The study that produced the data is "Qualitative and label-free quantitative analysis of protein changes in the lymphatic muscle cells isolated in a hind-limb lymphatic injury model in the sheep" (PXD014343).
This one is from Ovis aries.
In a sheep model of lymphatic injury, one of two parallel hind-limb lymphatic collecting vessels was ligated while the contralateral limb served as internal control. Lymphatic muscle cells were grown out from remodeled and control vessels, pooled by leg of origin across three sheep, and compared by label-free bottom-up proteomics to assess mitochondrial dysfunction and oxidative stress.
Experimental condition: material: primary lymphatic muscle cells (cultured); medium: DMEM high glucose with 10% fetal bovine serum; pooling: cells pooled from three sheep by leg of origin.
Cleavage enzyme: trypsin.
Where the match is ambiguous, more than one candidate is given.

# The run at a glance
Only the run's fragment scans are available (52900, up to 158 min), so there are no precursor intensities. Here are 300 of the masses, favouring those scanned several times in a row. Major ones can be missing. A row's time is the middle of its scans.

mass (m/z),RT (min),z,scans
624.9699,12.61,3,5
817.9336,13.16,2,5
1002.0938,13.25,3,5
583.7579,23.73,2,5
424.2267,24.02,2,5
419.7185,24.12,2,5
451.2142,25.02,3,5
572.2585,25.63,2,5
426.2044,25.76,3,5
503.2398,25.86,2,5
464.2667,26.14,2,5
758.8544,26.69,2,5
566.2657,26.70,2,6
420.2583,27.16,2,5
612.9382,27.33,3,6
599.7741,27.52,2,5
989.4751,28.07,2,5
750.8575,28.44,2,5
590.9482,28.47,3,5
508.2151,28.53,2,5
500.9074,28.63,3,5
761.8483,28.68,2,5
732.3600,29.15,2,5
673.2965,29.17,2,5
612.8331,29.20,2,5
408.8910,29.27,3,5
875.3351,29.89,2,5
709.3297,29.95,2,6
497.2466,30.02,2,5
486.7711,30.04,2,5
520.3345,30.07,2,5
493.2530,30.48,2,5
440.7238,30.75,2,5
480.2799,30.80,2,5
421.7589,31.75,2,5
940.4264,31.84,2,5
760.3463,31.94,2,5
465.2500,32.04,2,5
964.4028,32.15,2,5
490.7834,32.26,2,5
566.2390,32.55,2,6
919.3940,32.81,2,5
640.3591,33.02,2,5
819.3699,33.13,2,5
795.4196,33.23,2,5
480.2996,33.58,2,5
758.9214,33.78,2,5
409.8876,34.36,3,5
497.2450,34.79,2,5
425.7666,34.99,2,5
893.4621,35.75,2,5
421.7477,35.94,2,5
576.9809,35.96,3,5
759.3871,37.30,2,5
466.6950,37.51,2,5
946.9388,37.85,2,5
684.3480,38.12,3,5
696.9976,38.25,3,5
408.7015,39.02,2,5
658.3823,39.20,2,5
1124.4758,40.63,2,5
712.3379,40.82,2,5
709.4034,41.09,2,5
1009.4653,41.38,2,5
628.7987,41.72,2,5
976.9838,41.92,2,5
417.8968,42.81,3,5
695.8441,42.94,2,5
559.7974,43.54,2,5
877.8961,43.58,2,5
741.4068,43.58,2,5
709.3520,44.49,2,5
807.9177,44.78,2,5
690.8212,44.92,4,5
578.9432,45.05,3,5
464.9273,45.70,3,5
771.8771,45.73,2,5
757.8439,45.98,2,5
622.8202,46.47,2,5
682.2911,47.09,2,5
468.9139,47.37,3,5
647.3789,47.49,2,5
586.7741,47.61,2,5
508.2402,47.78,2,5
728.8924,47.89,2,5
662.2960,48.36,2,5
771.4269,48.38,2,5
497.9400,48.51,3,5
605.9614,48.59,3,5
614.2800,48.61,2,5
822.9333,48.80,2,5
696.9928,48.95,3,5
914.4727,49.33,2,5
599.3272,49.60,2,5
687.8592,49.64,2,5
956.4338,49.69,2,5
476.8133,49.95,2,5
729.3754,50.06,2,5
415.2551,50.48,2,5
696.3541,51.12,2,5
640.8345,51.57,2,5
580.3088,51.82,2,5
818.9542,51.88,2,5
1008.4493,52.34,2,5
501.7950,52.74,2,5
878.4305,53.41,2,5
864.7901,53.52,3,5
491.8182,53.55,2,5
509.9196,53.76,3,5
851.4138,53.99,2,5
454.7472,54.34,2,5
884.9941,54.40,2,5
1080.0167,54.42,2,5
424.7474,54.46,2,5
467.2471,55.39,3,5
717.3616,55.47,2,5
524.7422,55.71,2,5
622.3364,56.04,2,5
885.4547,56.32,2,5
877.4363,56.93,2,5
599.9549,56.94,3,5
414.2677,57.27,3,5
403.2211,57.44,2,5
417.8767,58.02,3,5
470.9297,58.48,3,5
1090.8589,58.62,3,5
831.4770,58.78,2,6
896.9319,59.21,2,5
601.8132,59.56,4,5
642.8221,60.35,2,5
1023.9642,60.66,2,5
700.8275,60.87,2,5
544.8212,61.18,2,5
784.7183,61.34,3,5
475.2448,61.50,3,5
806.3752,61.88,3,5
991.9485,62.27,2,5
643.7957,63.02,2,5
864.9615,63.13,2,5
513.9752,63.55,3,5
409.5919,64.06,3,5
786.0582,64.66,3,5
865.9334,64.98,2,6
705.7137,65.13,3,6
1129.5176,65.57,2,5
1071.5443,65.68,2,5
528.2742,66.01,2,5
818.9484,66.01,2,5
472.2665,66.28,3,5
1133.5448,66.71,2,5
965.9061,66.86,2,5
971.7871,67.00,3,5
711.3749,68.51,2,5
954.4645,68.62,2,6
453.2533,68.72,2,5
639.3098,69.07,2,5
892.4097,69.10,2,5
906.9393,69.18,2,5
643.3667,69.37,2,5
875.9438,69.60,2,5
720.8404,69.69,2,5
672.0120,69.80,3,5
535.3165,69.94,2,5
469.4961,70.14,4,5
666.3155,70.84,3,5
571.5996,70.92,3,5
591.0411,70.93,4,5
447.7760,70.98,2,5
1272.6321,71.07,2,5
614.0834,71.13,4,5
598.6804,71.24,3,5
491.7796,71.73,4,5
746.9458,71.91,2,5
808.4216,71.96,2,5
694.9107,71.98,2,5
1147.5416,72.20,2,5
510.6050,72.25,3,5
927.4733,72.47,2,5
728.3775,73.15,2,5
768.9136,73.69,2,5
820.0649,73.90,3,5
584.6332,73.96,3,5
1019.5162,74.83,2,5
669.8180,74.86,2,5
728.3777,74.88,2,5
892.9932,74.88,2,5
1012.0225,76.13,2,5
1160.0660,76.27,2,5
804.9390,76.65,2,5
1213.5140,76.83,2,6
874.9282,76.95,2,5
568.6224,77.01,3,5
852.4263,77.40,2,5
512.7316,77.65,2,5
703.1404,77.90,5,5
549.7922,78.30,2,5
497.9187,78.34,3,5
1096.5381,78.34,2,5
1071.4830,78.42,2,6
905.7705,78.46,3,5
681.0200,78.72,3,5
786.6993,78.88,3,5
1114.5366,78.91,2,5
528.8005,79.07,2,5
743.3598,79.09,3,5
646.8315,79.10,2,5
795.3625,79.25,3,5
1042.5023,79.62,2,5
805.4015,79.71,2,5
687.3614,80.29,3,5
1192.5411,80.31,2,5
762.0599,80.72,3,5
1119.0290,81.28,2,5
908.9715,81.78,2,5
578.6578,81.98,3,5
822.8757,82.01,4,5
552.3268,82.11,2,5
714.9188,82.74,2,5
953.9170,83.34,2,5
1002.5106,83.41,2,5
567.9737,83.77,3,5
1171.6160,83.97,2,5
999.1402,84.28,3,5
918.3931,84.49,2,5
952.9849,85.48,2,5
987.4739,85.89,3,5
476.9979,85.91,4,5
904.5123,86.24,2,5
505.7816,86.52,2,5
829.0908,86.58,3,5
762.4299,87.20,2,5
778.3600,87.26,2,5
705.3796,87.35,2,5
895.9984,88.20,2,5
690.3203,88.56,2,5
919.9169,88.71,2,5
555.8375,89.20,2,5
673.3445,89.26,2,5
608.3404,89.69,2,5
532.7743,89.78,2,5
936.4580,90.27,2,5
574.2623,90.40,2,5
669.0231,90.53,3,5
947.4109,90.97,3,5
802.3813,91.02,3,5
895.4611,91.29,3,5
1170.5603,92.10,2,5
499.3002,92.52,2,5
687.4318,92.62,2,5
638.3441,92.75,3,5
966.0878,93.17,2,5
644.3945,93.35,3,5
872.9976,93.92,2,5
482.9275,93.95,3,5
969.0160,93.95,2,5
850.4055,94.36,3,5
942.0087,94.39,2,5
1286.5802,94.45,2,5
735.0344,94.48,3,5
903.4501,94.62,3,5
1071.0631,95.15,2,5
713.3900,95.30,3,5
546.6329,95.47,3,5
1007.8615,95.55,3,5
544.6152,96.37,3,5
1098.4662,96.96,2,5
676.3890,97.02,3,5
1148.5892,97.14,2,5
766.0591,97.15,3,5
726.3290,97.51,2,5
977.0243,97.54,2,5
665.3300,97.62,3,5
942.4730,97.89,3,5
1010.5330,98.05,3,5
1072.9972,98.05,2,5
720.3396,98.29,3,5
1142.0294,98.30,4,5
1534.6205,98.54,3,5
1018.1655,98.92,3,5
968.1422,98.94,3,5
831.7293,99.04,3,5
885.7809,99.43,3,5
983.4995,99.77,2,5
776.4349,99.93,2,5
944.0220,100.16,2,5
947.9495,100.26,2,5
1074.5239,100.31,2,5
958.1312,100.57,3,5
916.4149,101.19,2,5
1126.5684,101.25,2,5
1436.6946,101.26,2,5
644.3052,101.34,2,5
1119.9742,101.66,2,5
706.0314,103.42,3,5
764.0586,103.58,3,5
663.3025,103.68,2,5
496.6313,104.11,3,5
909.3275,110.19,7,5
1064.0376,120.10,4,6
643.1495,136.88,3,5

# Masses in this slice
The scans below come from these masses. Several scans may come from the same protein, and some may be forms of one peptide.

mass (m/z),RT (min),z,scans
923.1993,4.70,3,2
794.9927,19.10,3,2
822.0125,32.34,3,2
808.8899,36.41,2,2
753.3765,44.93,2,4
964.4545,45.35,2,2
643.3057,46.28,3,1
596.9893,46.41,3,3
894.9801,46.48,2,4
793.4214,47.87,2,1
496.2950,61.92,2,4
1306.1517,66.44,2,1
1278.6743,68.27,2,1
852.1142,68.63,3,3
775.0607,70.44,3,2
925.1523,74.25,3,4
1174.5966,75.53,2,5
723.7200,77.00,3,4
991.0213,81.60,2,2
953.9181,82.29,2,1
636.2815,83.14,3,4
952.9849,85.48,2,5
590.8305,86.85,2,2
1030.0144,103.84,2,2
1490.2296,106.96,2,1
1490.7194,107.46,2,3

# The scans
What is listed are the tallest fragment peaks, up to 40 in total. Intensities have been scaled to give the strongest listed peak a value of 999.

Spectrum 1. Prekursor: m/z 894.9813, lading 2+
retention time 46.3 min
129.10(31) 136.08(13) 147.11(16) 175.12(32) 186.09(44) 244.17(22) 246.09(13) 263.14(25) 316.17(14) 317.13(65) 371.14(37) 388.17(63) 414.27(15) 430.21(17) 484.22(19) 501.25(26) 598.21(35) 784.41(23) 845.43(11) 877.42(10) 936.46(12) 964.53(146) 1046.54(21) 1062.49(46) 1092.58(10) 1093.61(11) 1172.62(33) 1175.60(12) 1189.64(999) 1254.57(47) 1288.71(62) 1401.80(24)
Labelled peaks:
y12 1189.64
y9 964.53
b3 317.13
b4 388.17
y13 1288.71
b2 186.09
b4-NH3 371.14
y12-NH3 1172.62
y1 175.12
b5 501.25
y14 1401.80
b5-NH3 484.22
int NMAL 430.21
int MAL 316.17
int NM 246.09
y11 1092.58
Rank 1: ANMALVPGAPSHGQLVAR
Confidence in the match: probable
Source protein: Syndecan binding protein (SDCBP, A0AC11CP20)

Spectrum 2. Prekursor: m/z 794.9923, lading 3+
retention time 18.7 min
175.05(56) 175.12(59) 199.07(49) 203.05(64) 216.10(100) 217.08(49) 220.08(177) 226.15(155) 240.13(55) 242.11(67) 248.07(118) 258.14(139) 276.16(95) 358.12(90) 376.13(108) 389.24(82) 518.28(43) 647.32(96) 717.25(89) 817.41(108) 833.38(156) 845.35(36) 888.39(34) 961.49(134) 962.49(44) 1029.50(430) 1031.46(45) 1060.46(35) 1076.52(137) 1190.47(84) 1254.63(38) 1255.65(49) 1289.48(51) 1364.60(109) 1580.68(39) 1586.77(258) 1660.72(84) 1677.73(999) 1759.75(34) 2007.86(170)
Labelled peaks:
y14 1677.73
a2 220.08
y17 2007.86
y7 833.38
y2-H2O 258.14
y9 1076.52
y8 961.49
b2 248.07
y11 1364.60
b3 376.13
int SQ 216.10
y5 647.32
y2 276.16
b3-H2O 358.12
int PSEC(cam)QD 717.25
y14-NH3 1660.72
y3 389.24
b11-H2O 1289.48
int SE-H2O 199.07
int SE 217.08
y4 518.28
y13 1580.68
Rank 1: C(cam)SQSENPSEC(cam)QDKGEEELEK
Confidence in the match: confident
Source protein: Alpha fetoprotein (AFP, A0AC11AZ74)

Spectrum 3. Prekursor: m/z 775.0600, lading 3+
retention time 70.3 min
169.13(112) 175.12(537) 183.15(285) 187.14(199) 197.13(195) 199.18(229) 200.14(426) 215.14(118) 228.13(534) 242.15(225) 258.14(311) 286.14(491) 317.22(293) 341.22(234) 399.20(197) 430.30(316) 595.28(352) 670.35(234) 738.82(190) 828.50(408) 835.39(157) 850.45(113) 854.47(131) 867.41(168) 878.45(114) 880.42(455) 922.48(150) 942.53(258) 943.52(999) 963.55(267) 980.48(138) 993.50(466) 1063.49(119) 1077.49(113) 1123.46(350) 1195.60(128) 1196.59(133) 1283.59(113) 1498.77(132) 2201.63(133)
Labelled peaks:
b3 286.14
b9 993.50
b8 880.42
y8 828.50
y4 430.30
a3 258.14
y3 317.22
y9 942.53
int VNGQ 399.20
Rank 1: N(deam)GLLTEHNIC(cam)EVNGQNVIGLK
Confidence in the match: probable
Source protein: Syndecan binding protein (SDCBP, A0AC11CP20)

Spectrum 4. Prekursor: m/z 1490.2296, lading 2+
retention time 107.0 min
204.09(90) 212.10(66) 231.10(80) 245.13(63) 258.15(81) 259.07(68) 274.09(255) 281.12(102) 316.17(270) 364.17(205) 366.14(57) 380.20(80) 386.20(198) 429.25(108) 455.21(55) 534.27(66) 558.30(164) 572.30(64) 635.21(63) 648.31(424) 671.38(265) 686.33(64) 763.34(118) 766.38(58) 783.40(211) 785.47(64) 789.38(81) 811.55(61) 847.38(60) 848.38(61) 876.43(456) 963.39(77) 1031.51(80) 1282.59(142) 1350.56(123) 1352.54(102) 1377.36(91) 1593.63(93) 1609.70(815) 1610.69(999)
Labelled peaks:
y14 1609.70
y8 876.43
y6 648.31
int PFA 316.17
int PFALEL 671.38
y3 364.17
y11 1282.59
y7 763.34
int PFAL 429.25
b8 789.38
b10 1031.51
y5 534.27
int PDDC(cam)F 635.21
Rank 1: LADSSPFALELLIPDDC(cam)FVLDNGLC(cam)GK
Confidence in the match: probable
Source protein: Capping actin protein, gelsolin like (CAPG, A0AC11ECV7)

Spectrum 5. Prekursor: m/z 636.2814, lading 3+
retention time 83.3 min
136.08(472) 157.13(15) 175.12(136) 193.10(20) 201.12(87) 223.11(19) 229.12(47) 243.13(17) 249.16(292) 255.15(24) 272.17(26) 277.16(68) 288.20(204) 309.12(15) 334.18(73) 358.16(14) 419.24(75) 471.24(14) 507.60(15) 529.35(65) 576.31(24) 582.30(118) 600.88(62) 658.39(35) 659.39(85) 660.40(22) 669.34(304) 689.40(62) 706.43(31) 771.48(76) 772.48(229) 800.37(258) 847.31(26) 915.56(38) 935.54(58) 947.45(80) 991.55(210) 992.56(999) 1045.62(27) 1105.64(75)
Labelled peaks:
Imm-Y 136.08
y5 669.34
y6 800.37
y1 175.12
y4 582.30
y7 947.45
y3 419.24
y2 272.17
b8 847.31
y2-NH3 255.15
Rank 1: ESQGNESDLFMSYFPR
Confidence in the match: confident
Source protein: Capping actin protein, gelsolin like (CAPG, A0AC11ECV7)

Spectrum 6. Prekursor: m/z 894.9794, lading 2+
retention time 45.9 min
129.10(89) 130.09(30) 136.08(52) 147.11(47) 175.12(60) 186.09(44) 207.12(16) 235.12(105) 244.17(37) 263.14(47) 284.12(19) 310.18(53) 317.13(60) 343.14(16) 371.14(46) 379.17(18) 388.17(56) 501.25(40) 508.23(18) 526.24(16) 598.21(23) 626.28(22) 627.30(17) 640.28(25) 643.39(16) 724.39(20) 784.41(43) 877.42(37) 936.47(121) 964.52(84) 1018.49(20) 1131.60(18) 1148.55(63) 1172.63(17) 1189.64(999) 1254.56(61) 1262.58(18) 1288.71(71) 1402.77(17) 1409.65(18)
Same precursor as scan 1 and at about the same time. Recurring here: that scan's b2, b3, b4, b5, y1, y9, y12 and y13.
Labelled peaks:
y12 1189.64
y9 964.52
y13 1288.71
b3 317.13
y1 175.12
b4 388.17
b4-NH3 371.14
b2 186.09
b5 501.25
int PSHG 379.17
y6 643.39
Rank 1: ANMALVPGAPSHGQLVAR
Confidence in the match: probable
Source protein: Syndecan binding protein (SDCBP, A0AC11CP20)

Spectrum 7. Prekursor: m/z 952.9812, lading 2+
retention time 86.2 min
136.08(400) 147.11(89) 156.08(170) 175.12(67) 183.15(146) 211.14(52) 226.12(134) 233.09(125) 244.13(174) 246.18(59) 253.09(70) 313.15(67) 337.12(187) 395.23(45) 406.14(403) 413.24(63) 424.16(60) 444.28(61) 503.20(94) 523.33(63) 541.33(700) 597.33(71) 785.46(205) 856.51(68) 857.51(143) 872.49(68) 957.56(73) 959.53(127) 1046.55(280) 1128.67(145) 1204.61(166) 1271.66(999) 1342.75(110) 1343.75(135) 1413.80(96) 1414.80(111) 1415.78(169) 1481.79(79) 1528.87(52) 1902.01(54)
Labelled peaks:
y12 1271.66
y5 541.33
b3-H2O 406.14
Imm-Y 136.08
y10 1046.55
y7 785.46
b2 337.12
int PI-CO 183.15
int PQ 226.12
y9 959.53
b4-H2O 503.20
y1 147.11
y14 1481.79
y8 872.49
int PQS 313.15
y5-H2O 523.33
y4 444.28
b3 424.16
y2 246.18
int PI 211.14
int SPIP 395.23
Rank 1: (ac)-MYSPIPQSSSPFPPTVK
Confidence in the match: confident
Source protein: Capping actin protein, gelsolin like (CAPG, A0AC11ECV7)

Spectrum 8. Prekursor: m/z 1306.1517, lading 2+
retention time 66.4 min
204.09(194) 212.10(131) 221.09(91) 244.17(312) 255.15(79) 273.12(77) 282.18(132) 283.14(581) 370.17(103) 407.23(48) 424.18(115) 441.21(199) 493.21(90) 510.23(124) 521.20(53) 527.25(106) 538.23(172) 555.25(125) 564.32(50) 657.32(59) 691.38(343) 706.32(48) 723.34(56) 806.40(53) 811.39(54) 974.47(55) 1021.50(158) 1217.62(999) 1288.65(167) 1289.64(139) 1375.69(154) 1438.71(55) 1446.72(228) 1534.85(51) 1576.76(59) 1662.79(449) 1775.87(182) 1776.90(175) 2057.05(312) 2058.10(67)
Labelled peaks:
y11 1217.62
int ANP 283.14
y16 1662.79
y6 691.38
y2 244.17
y20 2057.05
y14 1446.72
b5 441.21
y17 1775.87
b6-NH3 538.23
y12 1288.65
y9 1021.50
y13 1375.69
int PAI 282.18
int NP 212.10
b6 555.25
b5-NH3 424.18
int PVSQD 527.25
b4 370.17
b3 273.12
b8 723.34
y7 806.40
int PANPAI 564.32
y3 407.23
b8-NH3 706.32
Rank 1: SANPANPAILSEASAPVSQDGNLYPK
Confidence in the match: confident
Source protein: Syndecan binding protein (SDCBP, A0AC11CP20)

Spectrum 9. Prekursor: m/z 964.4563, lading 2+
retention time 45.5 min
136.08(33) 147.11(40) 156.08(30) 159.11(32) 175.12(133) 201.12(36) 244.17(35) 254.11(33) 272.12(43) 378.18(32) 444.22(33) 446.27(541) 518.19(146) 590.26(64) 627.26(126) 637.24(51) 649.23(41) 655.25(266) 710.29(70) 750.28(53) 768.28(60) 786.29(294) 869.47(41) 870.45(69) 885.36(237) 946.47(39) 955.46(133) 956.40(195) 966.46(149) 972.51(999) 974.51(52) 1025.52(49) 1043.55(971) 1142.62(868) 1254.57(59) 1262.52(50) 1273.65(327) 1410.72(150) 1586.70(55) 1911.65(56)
Labelled peaks:
y10 972.51
y11 1043.55
y12 1142.62
y4 446.27
y13 1273.65
b7 786.29
b6 655.25
b8 885.36
b9 956.40
y14 1410.72
b5 518.19
y1 175.12
a6 627.26
b7-H2O 768.28
b6-H2O 637.24
b3 272.12
int VT 201.12
b3-H2O 254.11
Rank 1: PSSMDHMVAPVTGGDTGIR
Confidence in the match: probable
Source protein: Syndecan binding protein (SDCBP, A0AC11CP20)

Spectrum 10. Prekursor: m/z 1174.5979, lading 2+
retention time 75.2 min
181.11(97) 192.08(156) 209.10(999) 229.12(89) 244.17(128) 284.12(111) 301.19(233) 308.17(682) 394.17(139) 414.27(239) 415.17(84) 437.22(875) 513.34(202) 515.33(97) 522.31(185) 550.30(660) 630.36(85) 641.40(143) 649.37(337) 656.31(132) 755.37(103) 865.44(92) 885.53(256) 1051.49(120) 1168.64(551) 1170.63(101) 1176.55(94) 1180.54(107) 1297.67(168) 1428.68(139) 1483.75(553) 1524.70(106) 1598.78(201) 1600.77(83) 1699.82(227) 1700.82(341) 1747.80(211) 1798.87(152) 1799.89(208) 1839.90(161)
Labelled peaks:
b2 209.10
b4 437.22
b3 308.17
b5 550.30
y14 1483.75
y11 1168.64
y16 isotope 1700.82
b6 649.37
y8 885.53
y4 414.27
y3 301.19
y16 1699.82
y5 513.34
y15 1598.78
a5 522.31
y12 1297.67
y17 1798.87
y6 641.40
int PADMIQ 656.31
y2 244.17
int PAD 284.12
b11 1180.54
a2 181.11
b8 865.44
int VE 229.12
int PADM 415.17
Rank 1: AHVEIVTDGEEPADMIQVLGPK
Confidence in the match: confident
Source protein: Capping actin protein, gelsolin like (CAPG, A0AC11ECV7)

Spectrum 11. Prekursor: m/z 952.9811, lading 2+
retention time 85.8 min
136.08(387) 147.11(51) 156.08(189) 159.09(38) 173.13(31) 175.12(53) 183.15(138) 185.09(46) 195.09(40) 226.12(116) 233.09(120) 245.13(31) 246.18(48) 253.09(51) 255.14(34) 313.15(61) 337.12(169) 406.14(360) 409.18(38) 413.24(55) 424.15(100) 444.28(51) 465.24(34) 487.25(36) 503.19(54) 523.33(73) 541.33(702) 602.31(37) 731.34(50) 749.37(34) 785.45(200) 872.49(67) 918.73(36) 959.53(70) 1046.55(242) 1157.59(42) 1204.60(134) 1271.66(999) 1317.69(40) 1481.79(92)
The same precursor as scan 7 and at about the same time. Shared peaks include that scan's y2, y4, y5, y7, y8, y10, y12 and y14.
Labelled peaks:
y12 1271.66
y5 541.33
Imm-Y 136.08
b3-H2O 406.14
y10 1046.55
y7 785.45
b2 337.12
int PQ 226.12
b3 424.15
y14 1481.79
y8 872.49
int PQS 313.15
b4-H2O 503.19
y1 147.11
y4 444.28
b6 731.34
y2 246.18
int SP 185.09
y11-NH3 1157.59
int PF 245.13
Rank 1: (ac)-MYSPIPQSSSPFPPTVK
Confidence in the match: confident
Source protein: Capping actin protein, gelsolin like (CAPG, A0AC11ECV7)

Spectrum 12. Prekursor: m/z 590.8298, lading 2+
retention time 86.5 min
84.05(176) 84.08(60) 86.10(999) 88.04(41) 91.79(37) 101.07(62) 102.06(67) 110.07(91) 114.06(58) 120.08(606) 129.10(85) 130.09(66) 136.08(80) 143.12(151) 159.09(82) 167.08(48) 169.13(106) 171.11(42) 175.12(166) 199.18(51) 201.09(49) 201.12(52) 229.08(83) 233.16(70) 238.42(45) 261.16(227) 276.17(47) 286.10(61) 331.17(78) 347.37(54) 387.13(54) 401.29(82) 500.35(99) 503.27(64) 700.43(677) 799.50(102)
Labelled peaks: none made
Rank 1: no reliable match

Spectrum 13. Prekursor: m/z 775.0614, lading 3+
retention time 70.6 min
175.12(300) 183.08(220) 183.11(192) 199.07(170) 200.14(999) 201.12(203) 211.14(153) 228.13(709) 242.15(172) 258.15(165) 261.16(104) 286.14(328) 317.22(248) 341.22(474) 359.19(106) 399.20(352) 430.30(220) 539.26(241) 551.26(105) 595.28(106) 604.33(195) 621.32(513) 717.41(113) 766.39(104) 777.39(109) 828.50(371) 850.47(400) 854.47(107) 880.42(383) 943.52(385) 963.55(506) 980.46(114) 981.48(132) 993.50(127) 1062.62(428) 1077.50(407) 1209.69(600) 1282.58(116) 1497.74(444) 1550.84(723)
Same precursor as scan 3 and at about the same time. The peaks in common include scan 3's b3, b8, b9, y3, y4 and y8.
Labelled peaks:
b8 880.42
y8 828.50
b3 286.14
y3 317.22
y4 430.30
a3 258.15
b9 993.50
b11 1282.58
Rank 1: N(deam)GLLTEHNIC(cam)EVNGQNVIGLK
Confidence in the match: probable
Source protein: Syndecan binding protein (SDCBP, A0AC11CP20)

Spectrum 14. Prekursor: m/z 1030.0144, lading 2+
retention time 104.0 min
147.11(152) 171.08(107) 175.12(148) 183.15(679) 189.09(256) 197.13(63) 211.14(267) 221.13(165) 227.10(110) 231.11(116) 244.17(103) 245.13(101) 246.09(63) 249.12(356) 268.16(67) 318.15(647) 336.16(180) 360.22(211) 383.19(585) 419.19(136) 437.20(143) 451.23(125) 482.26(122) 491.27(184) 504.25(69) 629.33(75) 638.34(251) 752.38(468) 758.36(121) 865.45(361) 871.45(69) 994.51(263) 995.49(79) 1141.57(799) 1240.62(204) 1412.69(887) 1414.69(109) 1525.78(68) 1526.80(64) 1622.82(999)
Labelled peaks:
y14 1622.82
y12 1412.69
y9 1141.57
int PI-CO 183.15
b3-H2O 318.15
int PIGD 383.19
y6 752.38
y7 865.45
int FT 249.12
int PI 211.14
y8 994.51
b2 189.09
y5 638.34
y3 360.22
y4 491.27
b3 336.16
int FT-CO 221.13
y1 147.11
b4 437.20
b4-H2O 419.19
int PIGDV 482.26
int FT-H2O 231.11
b2-H2O 171.08
b6-H2O 629.33
int FELN 504.25
y13 1525.78
int PIG 268.16
int MN 246.09
Rank 1: TSFTPIGDVFELNFMNVK
Confidence in the match: confident
Source protein: Ribophorin II (RPN2, A0AC11B8P2)

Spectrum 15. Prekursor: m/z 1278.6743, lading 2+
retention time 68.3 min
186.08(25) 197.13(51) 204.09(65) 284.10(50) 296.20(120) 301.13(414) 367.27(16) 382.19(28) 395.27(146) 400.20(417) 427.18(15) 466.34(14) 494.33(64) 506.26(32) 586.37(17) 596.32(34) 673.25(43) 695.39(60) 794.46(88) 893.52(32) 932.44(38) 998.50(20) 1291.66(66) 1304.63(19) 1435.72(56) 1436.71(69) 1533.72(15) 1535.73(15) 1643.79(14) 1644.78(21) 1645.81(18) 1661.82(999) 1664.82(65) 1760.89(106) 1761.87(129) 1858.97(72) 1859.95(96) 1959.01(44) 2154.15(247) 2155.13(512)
Labelled peaks:
y15 1661.82
y20 2155.13
b3 400.20
b2 301.13
int VPVV 395.27
int VPV 296.20
y16 1760.89
y17 1859.95
b7 794.46
y11 1291.66
int PVVVV 494.33
b6 695.39
y13 1435.72
int VP 197.13
y18 1959.01
b5 596.32
b8 893.52
b3-H2O 382.19
y15-NH3 1644.78
y5 586.37
y15-H2O 1643.79
Rank 1: YHVPVVVVPEGSPSYTQEQAVLR as its M+2 isotope
Confidence in the match: probable
Source protein: Ribophorin II (RPN2, A0AC11B8P2)

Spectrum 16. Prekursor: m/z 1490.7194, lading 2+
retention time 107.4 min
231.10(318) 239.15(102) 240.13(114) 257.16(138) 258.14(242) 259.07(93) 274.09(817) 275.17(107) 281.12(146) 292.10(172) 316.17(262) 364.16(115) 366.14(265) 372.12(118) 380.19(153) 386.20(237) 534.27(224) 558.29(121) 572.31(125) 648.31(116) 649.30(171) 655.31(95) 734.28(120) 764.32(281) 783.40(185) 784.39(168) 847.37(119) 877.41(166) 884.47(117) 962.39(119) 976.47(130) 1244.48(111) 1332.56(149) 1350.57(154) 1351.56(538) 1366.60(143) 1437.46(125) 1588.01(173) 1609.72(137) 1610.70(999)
Relative to scan 4, the neutral mass is about 0.98 Da heavier. Shared peaks include scan 4's y3 and y5. Shifted by that mass: scan 4's y6 to 649.30, y7 to 764.32, y8 to 877.41, y14 to 1610.70.
Labelled peaks:
y14 1610.70
y7 764.32
int PFA 316.17
y5 534.27
y6 649.30
y8 877.41
y9 976.47
int PFALE 558.29
int PDDC(cam)FV 734.28
b9-H2O 884.47
y3 364.16
Rank 1: LADSSPFALELLIPDDC(cam)FVLDN(deam)GLC(cam)GK
Confidence in the match: probable
Source protein: Capping actin protein, gelsolin like (CAPG, A0AC11ECV7)

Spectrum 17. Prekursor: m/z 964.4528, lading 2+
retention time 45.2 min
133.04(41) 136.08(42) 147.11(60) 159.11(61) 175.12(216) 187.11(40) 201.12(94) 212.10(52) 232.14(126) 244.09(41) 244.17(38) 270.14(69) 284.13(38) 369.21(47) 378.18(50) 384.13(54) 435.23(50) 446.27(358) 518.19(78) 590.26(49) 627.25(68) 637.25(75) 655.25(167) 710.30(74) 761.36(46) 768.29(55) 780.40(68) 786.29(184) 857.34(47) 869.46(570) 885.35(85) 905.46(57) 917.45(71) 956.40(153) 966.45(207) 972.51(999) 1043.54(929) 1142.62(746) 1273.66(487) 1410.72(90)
The same precursor as scan 9 and at about the same time. Shared peaks include that scan's b9, y1, y4, y10, y11, y12, y13 and y14.
Labelled peaks:
y10 972.51
y11 1043.54
y12 1142.62
y13 1273.66
y4 446.27
y1 175.12
b7 786.29
b6 655.25
b9 956.40
int VT 201.12
y14 1410.72
b8 885.35
b5 518.19
b6-H2O 637.25
a6 627.25
b7-H2O 768.29
int MDH 384.13
int APVT 369.21
Rank 1: PSSMDHMVAPVTGGDTGIR
Confidence in the match: probable
Source protein: Syndecan binding protein (SDCBP, A0AC11CP20)

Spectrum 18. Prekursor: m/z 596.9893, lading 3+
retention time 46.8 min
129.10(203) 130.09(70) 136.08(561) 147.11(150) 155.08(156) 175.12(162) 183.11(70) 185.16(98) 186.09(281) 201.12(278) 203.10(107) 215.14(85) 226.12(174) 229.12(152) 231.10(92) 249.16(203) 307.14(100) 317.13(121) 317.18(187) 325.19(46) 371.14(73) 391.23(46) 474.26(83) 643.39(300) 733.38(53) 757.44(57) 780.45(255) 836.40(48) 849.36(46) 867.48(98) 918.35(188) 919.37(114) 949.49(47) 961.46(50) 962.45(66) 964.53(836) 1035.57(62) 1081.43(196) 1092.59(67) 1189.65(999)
Same neutral mass as scan 6, in a different charge state. Recurring here: scan 6's b2, b3, y1, y6, y9 and y12.
Labelled peaks:
y12 1189.65
y9 964.53
y6 643.39
b2 186.09
y7 780.45
int PGA 226.12
y1 175.12
int PG 155.08
b3 317.13
y8 867.48
b4-NH3 371.14
y11 1092.59
y10 1035.57
int VPGA 325.19
Rank 1: ANMALVPGAPSHGQLVAR
Confidence in the match: confident
Source protein: Syndecan binding protein (SDCBP, A0AC11CP20)

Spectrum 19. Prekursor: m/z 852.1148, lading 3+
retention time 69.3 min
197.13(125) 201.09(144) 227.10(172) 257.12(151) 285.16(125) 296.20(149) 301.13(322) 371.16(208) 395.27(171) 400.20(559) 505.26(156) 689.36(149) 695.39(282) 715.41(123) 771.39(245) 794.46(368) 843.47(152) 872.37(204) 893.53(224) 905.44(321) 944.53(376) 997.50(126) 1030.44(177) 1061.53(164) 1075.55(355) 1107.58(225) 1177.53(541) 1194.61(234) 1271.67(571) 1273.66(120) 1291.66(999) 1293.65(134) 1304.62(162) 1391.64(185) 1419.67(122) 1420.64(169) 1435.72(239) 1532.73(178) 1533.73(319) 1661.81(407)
Labelled peaks:
y11 1291.66
b3 400.20
y15 1661.81
y8 944.53
b7 794.46
b20-H2O^2 1075.55
b2 301.13
b6 695.39
y13 1435.72
y10 1194.61
y9 1107.58
b8 893.53
int PEGS 371.16
int PE 227.10
int VPVV 395.27
y7 843.47
int VPV 296.20
int VP 197.13
y6 715.41
y11-H2O 1273.66
Rank 1: YHVPVVVVPEGSPSYTQEQAVLR
Confidence in the match: confident
Source protein: Ribophorin II (RPN2, A0AC11B8P2)

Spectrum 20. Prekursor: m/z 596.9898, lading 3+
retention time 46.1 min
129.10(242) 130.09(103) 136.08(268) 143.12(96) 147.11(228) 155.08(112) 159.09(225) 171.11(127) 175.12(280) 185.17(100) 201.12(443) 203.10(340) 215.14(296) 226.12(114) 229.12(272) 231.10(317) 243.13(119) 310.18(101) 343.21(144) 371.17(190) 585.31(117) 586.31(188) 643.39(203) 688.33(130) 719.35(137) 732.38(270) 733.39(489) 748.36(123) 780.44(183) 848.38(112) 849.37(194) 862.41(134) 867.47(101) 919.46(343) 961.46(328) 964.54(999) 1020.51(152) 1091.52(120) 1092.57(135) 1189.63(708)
Same neutral mass as scan 1, at another charge and at about the same time. The peaks in common include scan 1's y1, y9 and y12.
Labelled peaks:
y9 964.54
y12 1189.63
y1 175.12
y6 643.39
y7 780.44
int PGA 226.12
y8 867.47
Rank 1: ANMALVPGAPSHGQLVAR
Confidence in the match: probable
Source protein: Syndecan binding protein (SDCBP, A0AC11CP20)

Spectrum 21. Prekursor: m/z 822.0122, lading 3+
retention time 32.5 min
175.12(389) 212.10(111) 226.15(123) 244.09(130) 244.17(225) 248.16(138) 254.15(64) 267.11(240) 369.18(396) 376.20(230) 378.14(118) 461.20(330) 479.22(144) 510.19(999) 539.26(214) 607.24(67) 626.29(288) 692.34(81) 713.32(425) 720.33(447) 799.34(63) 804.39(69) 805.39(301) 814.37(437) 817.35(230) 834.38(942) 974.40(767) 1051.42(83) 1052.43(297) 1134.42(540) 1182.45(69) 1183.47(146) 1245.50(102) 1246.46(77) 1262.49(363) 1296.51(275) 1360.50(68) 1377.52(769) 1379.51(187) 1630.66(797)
Labelled peaks:
b4 510.19
b7 834.38
y14 1630.66
y11 1377.52
y8 974.40
y9 1134.42
b6 720.33
y7 814.37
y6 713.32
int PGVD 369.18
y1 175.12
y10 1262.49
y5 626.29
b2 267.11
b7-NH3 817.35
y3 376.20
y4 539.26
int EN 244.09
b3-H2O 378.14
int NP 212.10
a6 692.34
y11-NH3 1360.50
b5 607.24
int PGV 254.15
Rank 1: HEENPINPGVDQC(cam)C(cam)TSSYSNR
Confidence in the match: confident
Source protein: Alpha fetoprotein (AFP, A0AC11AZ74)

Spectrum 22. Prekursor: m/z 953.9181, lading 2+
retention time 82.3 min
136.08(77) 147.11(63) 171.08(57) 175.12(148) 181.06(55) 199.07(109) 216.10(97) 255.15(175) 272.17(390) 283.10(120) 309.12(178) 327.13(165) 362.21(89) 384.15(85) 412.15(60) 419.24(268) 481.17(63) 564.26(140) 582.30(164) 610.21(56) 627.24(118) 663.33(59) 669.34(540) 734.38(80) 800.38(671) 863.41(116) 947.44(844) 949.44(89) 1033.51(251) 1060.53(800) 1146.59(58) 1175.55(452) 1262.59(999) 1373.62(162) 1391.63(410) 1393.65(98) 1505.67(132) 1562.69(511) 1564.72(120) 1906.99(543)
Same neutral mass as scan 5, in a different charge state. Shared peaks include scan 5's y1, y2, y3, y4, y5, y6 and y7.
Labelled peaks:
y10 1262.59
y7 947.44
y8 1060.53
y6 800.38
y5 669.34
y13 1562.69
y9 1175.55
y11 1391.63
y2 272.17
y3 419.24
y2-NH3 255.15
b3-H2O 327.13
y4 582.30
y11-H2O 1373.62
y1 175.12
y12 1505.67
b6-H2O 627.24
b2-H2O 199.07
int SQ 216.10
b4-H2O 384.15
Imm-Y 136.08
Rank 1: ESQGNESDLFMSYFPR
Confidence in the match: confident
Source protein: Capping actin protein, gelsolin like (CAPG, A0AC11ECV7)

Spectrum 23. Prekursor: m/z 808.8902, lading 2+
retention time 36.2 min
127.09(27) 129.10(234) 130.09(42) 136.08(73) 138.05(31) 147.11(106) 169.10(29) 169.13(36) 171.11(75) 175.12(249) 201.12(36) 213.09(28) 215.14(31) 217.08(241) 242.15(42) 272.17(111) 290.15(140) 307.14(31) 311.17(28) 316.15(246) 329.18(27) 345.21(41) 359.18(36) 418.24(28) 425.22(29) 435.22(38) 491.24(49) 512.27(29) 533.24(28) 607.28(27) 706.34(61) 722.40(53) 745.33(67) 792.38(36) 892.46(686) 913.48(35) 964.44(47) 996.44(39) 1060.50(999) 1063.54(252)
Labelled peaks:
y10 1060.50
y1 175.12
b3 316.15
b2 217.08
y2 290.15
y6 706.34
int LQ 242.15
int VT 201.12
y5 607.28
Rank 1: SEVLQPGAEVTTDDR
Confidence in the match: confident
Source protein: SEC24 homolog C, COPII coat complex component (SEC24C, A0AC11DC79)

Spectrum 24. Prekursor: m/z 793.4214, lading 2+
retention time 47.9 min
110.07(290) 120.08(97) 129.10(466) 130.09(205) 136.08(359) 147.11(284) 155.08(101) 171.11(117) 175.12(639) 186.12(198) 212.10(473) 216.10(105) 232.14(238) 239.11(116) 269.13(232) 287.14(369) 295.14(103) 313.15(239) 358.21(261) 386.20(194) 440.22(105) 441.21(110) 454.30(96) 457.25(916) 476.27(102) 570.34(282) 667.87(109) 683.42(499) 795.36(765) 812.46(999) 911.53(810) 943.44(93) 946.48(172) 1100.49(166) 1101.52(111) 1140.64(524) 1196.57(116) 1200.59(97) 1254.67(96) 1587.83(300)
Labelled peaks:
y7 812.46
y4 457.25
y8 911.53
y1 175.12
y10 1140.64
y6 683.42
int PN 212.10
Imm-Y 136.08
y5 570.34
int PNT 313.15
y2 232.14
int PNTQ 441.21
y4-NH3 440.22
int NT 216.10
int PNT-H2O 295.14
y11 1254.67
Rank 1: YAPNTQVEILPQGR
Confidence in the match: confident
Source protein: Capping actin protein, gelsolin like (CAPG, A0AC11ECV7)
Another precursor seems to contribute: ATNVVMNYSEIESK, charge 2, m/z 792.88; its peaks: y1 147.11, b3 287.14, b4 386.20, y4 476.27, y9 1100.49

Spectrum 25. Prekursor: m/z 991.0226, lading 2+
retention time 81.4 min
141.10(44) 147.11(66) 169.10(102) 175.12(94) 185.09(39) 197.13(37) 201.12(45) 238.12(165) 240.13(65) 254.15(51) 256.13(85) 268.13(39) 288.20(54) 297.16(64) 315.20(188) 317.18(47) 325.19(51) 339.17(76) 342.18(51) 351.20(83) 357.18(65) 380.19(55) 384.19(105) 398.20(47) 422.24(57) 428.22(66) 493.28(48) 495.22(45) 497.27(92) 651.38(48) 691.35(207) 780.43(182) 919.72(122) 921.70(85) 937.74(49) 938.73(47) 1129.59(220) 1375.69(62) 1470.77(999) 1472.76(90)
Labelled peaks:
y13 1470.77
y6 691.35
int PAS-H2O 238.12
int PAS 256.13
y1 147.11
b3 240.13
b5-H2O 380.19
int PFP 342.18
b6-H2O 493.28
b5 398.20
y4 495.22
Rank 1: AAPASILPFPVPEPVTSC(cam)K
Confidence in the match: probable
Source protein: Alpha fetoprotein (AFP, A0AC11AZ74)

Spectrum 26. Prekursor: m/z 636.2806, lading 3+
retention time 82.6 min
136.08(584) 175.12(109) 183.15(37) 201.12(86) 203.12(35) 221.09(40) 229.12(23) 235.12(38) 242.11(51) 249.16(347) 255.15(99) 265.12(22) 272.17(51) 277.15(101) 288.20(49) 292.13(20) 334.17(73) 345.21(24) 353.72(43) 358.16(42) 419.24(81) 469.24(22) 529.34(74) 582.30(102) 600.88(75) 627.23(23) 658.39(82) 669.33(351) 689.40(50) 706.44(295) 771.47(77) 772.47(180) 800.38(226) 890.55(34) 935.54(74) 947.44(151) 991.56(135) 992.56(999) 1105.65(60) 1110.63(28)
Same neutral mass as scan 22, at another charge and at about the same time. Shared peaks include that scan's y1, y2, y3, y4, y5, y6 and y7.
Labelled peaks:
Imm-Y 136.08
y5 669.33
y6 800.38
y7 947.44
y1 175.12
y4 582.30
y2-NH3 255.15
y3 419.24
y2 272.17
b6-H2O 627.23
Rank 1: ESQGNESDLFMSYFPR
Confidence in the match: probable
Source protein: Capping actin protein, gelsolin like (CAPG, A0AC11ECV7)

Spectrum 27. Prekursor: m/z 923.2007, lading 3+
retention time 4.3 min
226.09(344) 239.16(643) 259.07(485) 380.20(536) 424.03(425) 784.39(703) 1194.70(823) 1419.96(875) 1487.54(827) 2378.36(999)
Labelled peaks:
y22^2 1194.70
b3 380.20
Rank 1: EHLGLALALKVPFFIVVSKVDLC(cam)AK
Confidence in the match: possible
Source protein: GTP-binding protein 2 (JEQ12_010394, A0A6P3EET6), if the peptide is right

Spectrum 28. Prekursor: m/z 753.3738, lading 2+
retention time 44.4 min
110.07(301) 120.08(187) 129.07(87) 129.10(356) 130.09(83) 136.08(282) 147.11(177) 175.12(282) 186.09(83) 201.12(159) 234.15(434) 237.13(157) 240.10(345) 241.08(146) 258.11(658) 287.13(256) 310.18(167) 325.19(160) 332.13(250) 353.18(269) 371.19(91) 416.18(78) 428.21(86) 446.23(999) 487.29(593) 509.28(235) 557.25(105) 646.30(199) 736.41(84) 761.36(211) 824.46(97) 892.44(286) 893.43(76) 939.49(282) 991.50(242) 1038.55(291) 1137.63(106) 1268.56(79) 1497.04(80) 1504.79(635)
Labelled peaks:
y4 446.23
y2 234.15
y1-H2O 129.10
y8 892.44
b3 287.13
y9 991.50
y6 646.30
Imm-F 120.08
y1 147.11
y5-H2O 557.25
y4-H2O 428.21
y1-NH3 130.09
b4 416.18
Rank 1: TGQEVVFVAEPDSK
Confidence in the match: probable
Source protein: Ribophorin II (RPN2, A0AC11B8P2)

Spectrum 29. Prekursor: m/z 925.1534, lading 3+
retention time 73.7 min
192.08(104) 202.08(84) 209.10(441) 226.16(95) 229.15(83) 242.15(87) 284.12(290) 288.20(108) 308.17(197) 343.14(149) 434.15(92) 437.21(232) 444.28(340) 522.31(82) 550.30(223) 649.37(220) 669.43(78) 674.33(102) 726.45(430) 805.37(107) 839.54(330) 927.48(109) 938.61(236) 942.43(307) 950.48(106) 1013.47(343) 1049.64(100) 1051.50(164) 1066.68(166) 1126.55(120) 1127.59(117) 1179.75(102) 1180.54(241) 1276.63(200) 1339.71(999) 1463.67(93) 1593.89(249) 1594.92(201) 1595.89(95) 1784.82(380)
Against scan 10, the neutral mass is about 425.26 Da heavier. Shared peaks include that scan's b2, b3, b4, b5, b6 and b11. Moved by the same mass: that scan's y2 to 669.43 (y6 here), y3 to 726.45 (y7 here), y4 to 839.54 (y8 here), y5 to 938.61 (y9 here), y11 to 1593.89 (y15 here).
Labelled peaks:
b2 209.10
y7 726.45
y4 444.28
y8 839.54
int PAD 284.12
y15 1593.89
b11 1180.54
y9 938.61
b4 437.21
b5 550.30
b6 649.37
b3 308.17
y10 1066.68
b10 1051.50
y11 1179.75
y10-NH3 1049.64
int PK 226.16
b14 1463.67
int IQ 242.15
a5 522.31
y6 669.43
Rank 1: AHVEIVTDGEEPADMIQVLGPKPSLK
Confidence in the match: confident
Source protein: Capping actin protein, gelsolin like (CAPG, A0AC11ECV7)

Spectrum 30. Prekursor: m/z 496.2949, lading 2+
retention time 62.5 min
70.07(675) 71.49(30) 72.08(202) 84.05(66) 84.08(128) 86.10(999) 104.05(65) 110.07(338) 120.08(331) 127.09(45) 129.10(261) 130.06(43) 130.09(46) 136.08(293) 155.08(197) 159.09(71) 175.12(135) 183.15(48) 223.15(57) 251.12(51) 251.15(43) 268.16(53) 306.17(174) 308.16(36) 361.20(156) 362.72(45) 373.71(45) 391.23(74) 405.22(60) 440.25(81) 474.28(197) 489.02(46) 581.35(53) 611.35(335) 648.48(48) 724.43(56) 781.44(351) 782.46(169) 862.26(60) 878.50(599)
Labelled peaks:
Imm-L/I 86.10
Imm-P 70.07
y7 878.50
y6 781.44
Imm-H 110.07
y4 611.35
y3 474.28
int PG 155.08
y4^2 306.17
y2 361.20
y1 175.12
y6^2 391.23
Imm-W 159.09
int PGLH 405.22
int LH-CO 223.15
y5 724.43
b3 268.16
a2 183.15
int PG-CO 127.09
y5^2 362.72
int LH 251.15
Rank 1: LPGLHIWR
Confidence in the match: confident
Source protein: Capping actin protein, gelsolin like (CAPG, A0AC11ECV7)

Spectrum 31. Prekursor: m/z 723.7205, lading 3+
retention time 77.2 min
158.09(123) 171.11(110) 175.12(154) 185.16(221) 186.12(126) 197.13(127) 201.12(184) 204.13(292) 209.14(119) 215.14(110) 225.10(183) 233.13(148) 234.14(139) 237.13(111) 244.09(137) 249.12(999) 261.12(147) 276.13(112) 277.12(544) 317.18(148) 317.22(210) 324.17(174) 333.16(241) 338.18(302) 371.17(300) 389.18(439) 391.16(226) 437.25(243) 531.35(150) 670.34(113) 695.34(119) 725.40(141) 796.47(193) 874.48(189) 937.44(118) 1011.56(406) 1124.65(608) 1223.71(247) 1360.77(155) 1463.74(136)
Labelled peaks:
a2 249.12
y10 1124.65
b2 277.12
y9 1011.56
int LSH 338.18
y2 204.13
y11 1223.71
int NAF 333.16
b3 391.16
y3 317.22
y7 796.47
int LS 201.12
int SH 225.10
int SHV 324.17
y12 1360.77
y5 531.35
int EN 244.09
int TL-H2O 197.13
y2-H2O 186.12
int HV-CO 209.14
int HV 237.13
int LG 171.11
int TL 215.14
Rank 1: FENAFLSHVISQHQTLLGK
Confidence in the match: confident
Source protein: ATP synthase subunit alpha (JEQ12_012011, A0A8N7XJ64)

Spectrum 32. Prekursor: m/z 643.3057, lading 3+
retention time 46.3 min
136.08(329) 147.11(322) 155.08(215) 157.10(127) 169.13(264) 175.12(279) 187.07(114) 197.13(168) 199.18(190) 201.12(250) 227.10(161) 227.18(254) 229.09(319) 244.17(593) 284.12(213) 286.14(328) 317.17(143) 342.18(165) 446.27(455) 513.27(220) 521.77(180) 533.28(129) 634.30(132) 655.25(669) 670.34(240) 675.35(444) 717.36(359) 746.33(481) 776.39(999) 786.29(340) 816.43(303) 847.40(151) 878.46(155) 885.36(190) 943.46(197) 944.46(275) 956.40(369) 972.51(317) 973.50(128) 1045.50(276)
The same neutral mass as scan 9, at another charge. Shared peaks include scan 9's b6, b7, b8, b9, y1, y4 and y10.
Labelled peaks:
y8 776.39
b6 655.25
y4 446.27
y7 675.35
b9 956.40
b7 786.29
y10 972.51
y1 175.12
y11-H2O^2 513.27
b8 885.36
a2 157.10
Rank 1: PSSMDHMVAPVTGGDTGIR
Confidence in the match: probable
Source protein: Syndecan binding protein (SDCBP, A0AC11CP20)

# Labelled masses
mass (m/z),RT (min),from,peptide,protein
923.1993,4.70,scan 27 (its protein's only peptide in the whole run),EHLGLALALKVPFFIVVSKVDLC(cam)AK (uncertain),"GTP-binding protein 2 (A0A6P3EET6), if the peptide is right (rests on one peptide)"
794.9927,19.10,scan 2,C(cam)SQSENPSEC(cam)QDKGEEELEK,AFP
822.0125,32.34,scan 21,HEENPINPGVDQC(cam)C(cam)TSSYSNR,AFP
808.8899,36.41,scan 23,SEVLQPGAEVTTDDR,SEC24C
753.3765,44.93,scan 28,TGQEVVFVAEPDSK,RPN2
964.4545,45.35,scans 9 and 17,PSSMDHMVAPVTGGDTGIR,SDCBP
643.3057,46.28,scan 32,PSSMDHMVAPVTGGDTGIR,SDCBP
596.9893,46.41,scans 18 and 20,ANMALVPGAPSHGQLVAR,SDCBP
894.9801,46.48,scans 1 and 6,ANMALVPGAPSHGQLVAR,SDCBP
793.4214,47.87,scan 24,YAPNTQVEILPQGR,CAPG
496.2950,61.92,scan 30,LPGLHIWR,CAPG
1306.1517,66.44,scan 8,SANPANPAILSEASAPVSQDGNLYPK,SDCBP
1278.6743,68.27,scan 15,YHVPVVVVPEGSPSYTQEQAVLR as its M+2 isotope,RPN2
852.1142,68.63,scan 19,YHVPVVVVPEGSPSYTQEQAVLR,RPN2
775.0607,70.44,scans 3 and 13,N(deam)GLLTEHNIC(cam)EVNGQNVIGLK,SDCBP
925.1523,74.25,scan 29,AHVEIVTDGEEPADMIQVLGPKPSLK,CAPG
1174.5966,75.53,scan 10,AHVEIVTDGEEPADMIQVLGPK,CAPG
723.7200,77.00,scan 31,FENAFLSHVISQHQTLLGK,ATP synthase subunit alpha (A0A8N7XJ64)
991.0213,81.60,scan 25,AAPASILPFPVPEPVTSC(cam)K,AFP
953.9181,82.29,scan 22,ESQGNESDLFMSYFPR,CAPG
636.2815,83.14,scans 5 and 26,ESQGNESDLFMSYFPR,CAPG
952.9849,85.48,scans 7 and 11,(ac)-MYSPIPQSSSPFPPTVK,CAPG
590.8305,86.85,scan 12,no label,-
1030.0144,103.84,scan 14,TSFTPIGDVFELNFMNVK,RPN2
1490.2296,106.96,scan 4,LADSSPFALELLIPDDC(cam)FVLDNGLC(cam)GK,CAPG
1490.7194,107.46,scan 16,LADSSPFALELLIPDDC(cam)FVLDN(deam)GLC(cam)GK,CAPG

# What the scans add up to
- Scans 1, 3, 6, 8, 9, 13, 17, 18, 20 and 32: 4 peptides of Syndecan binding protein (SDCBP, A0AC11CP20). These scans cover residues 85-110, 130-166 and 292-312 of its 360 residues.
- Scans 2, 21 and 25: 3 peptides of Alpha fetoprotein (AFP, A0AC11AZ74). These scans cover residues 131-149, 385-404 and 489-509 of its 610 residues.
- Scans 4, 5, 7, 10, 11, 16, 22, 24, 26, 29 and 30: 7 peptides of Capping actin protein, gelsolin like (CAPG, A0AC11ECV7). These scans cover residues 46-70, 142-157, 252-277, 312-338 and 368-381 of its 394 residues.
- Scans 14, 15, 19 and 28: 3 peptides of Ribophorin II (RPN2, A0AC11B8P2). These scans cover residues 267-289, 323-340 and 443-456 of its 647 residues.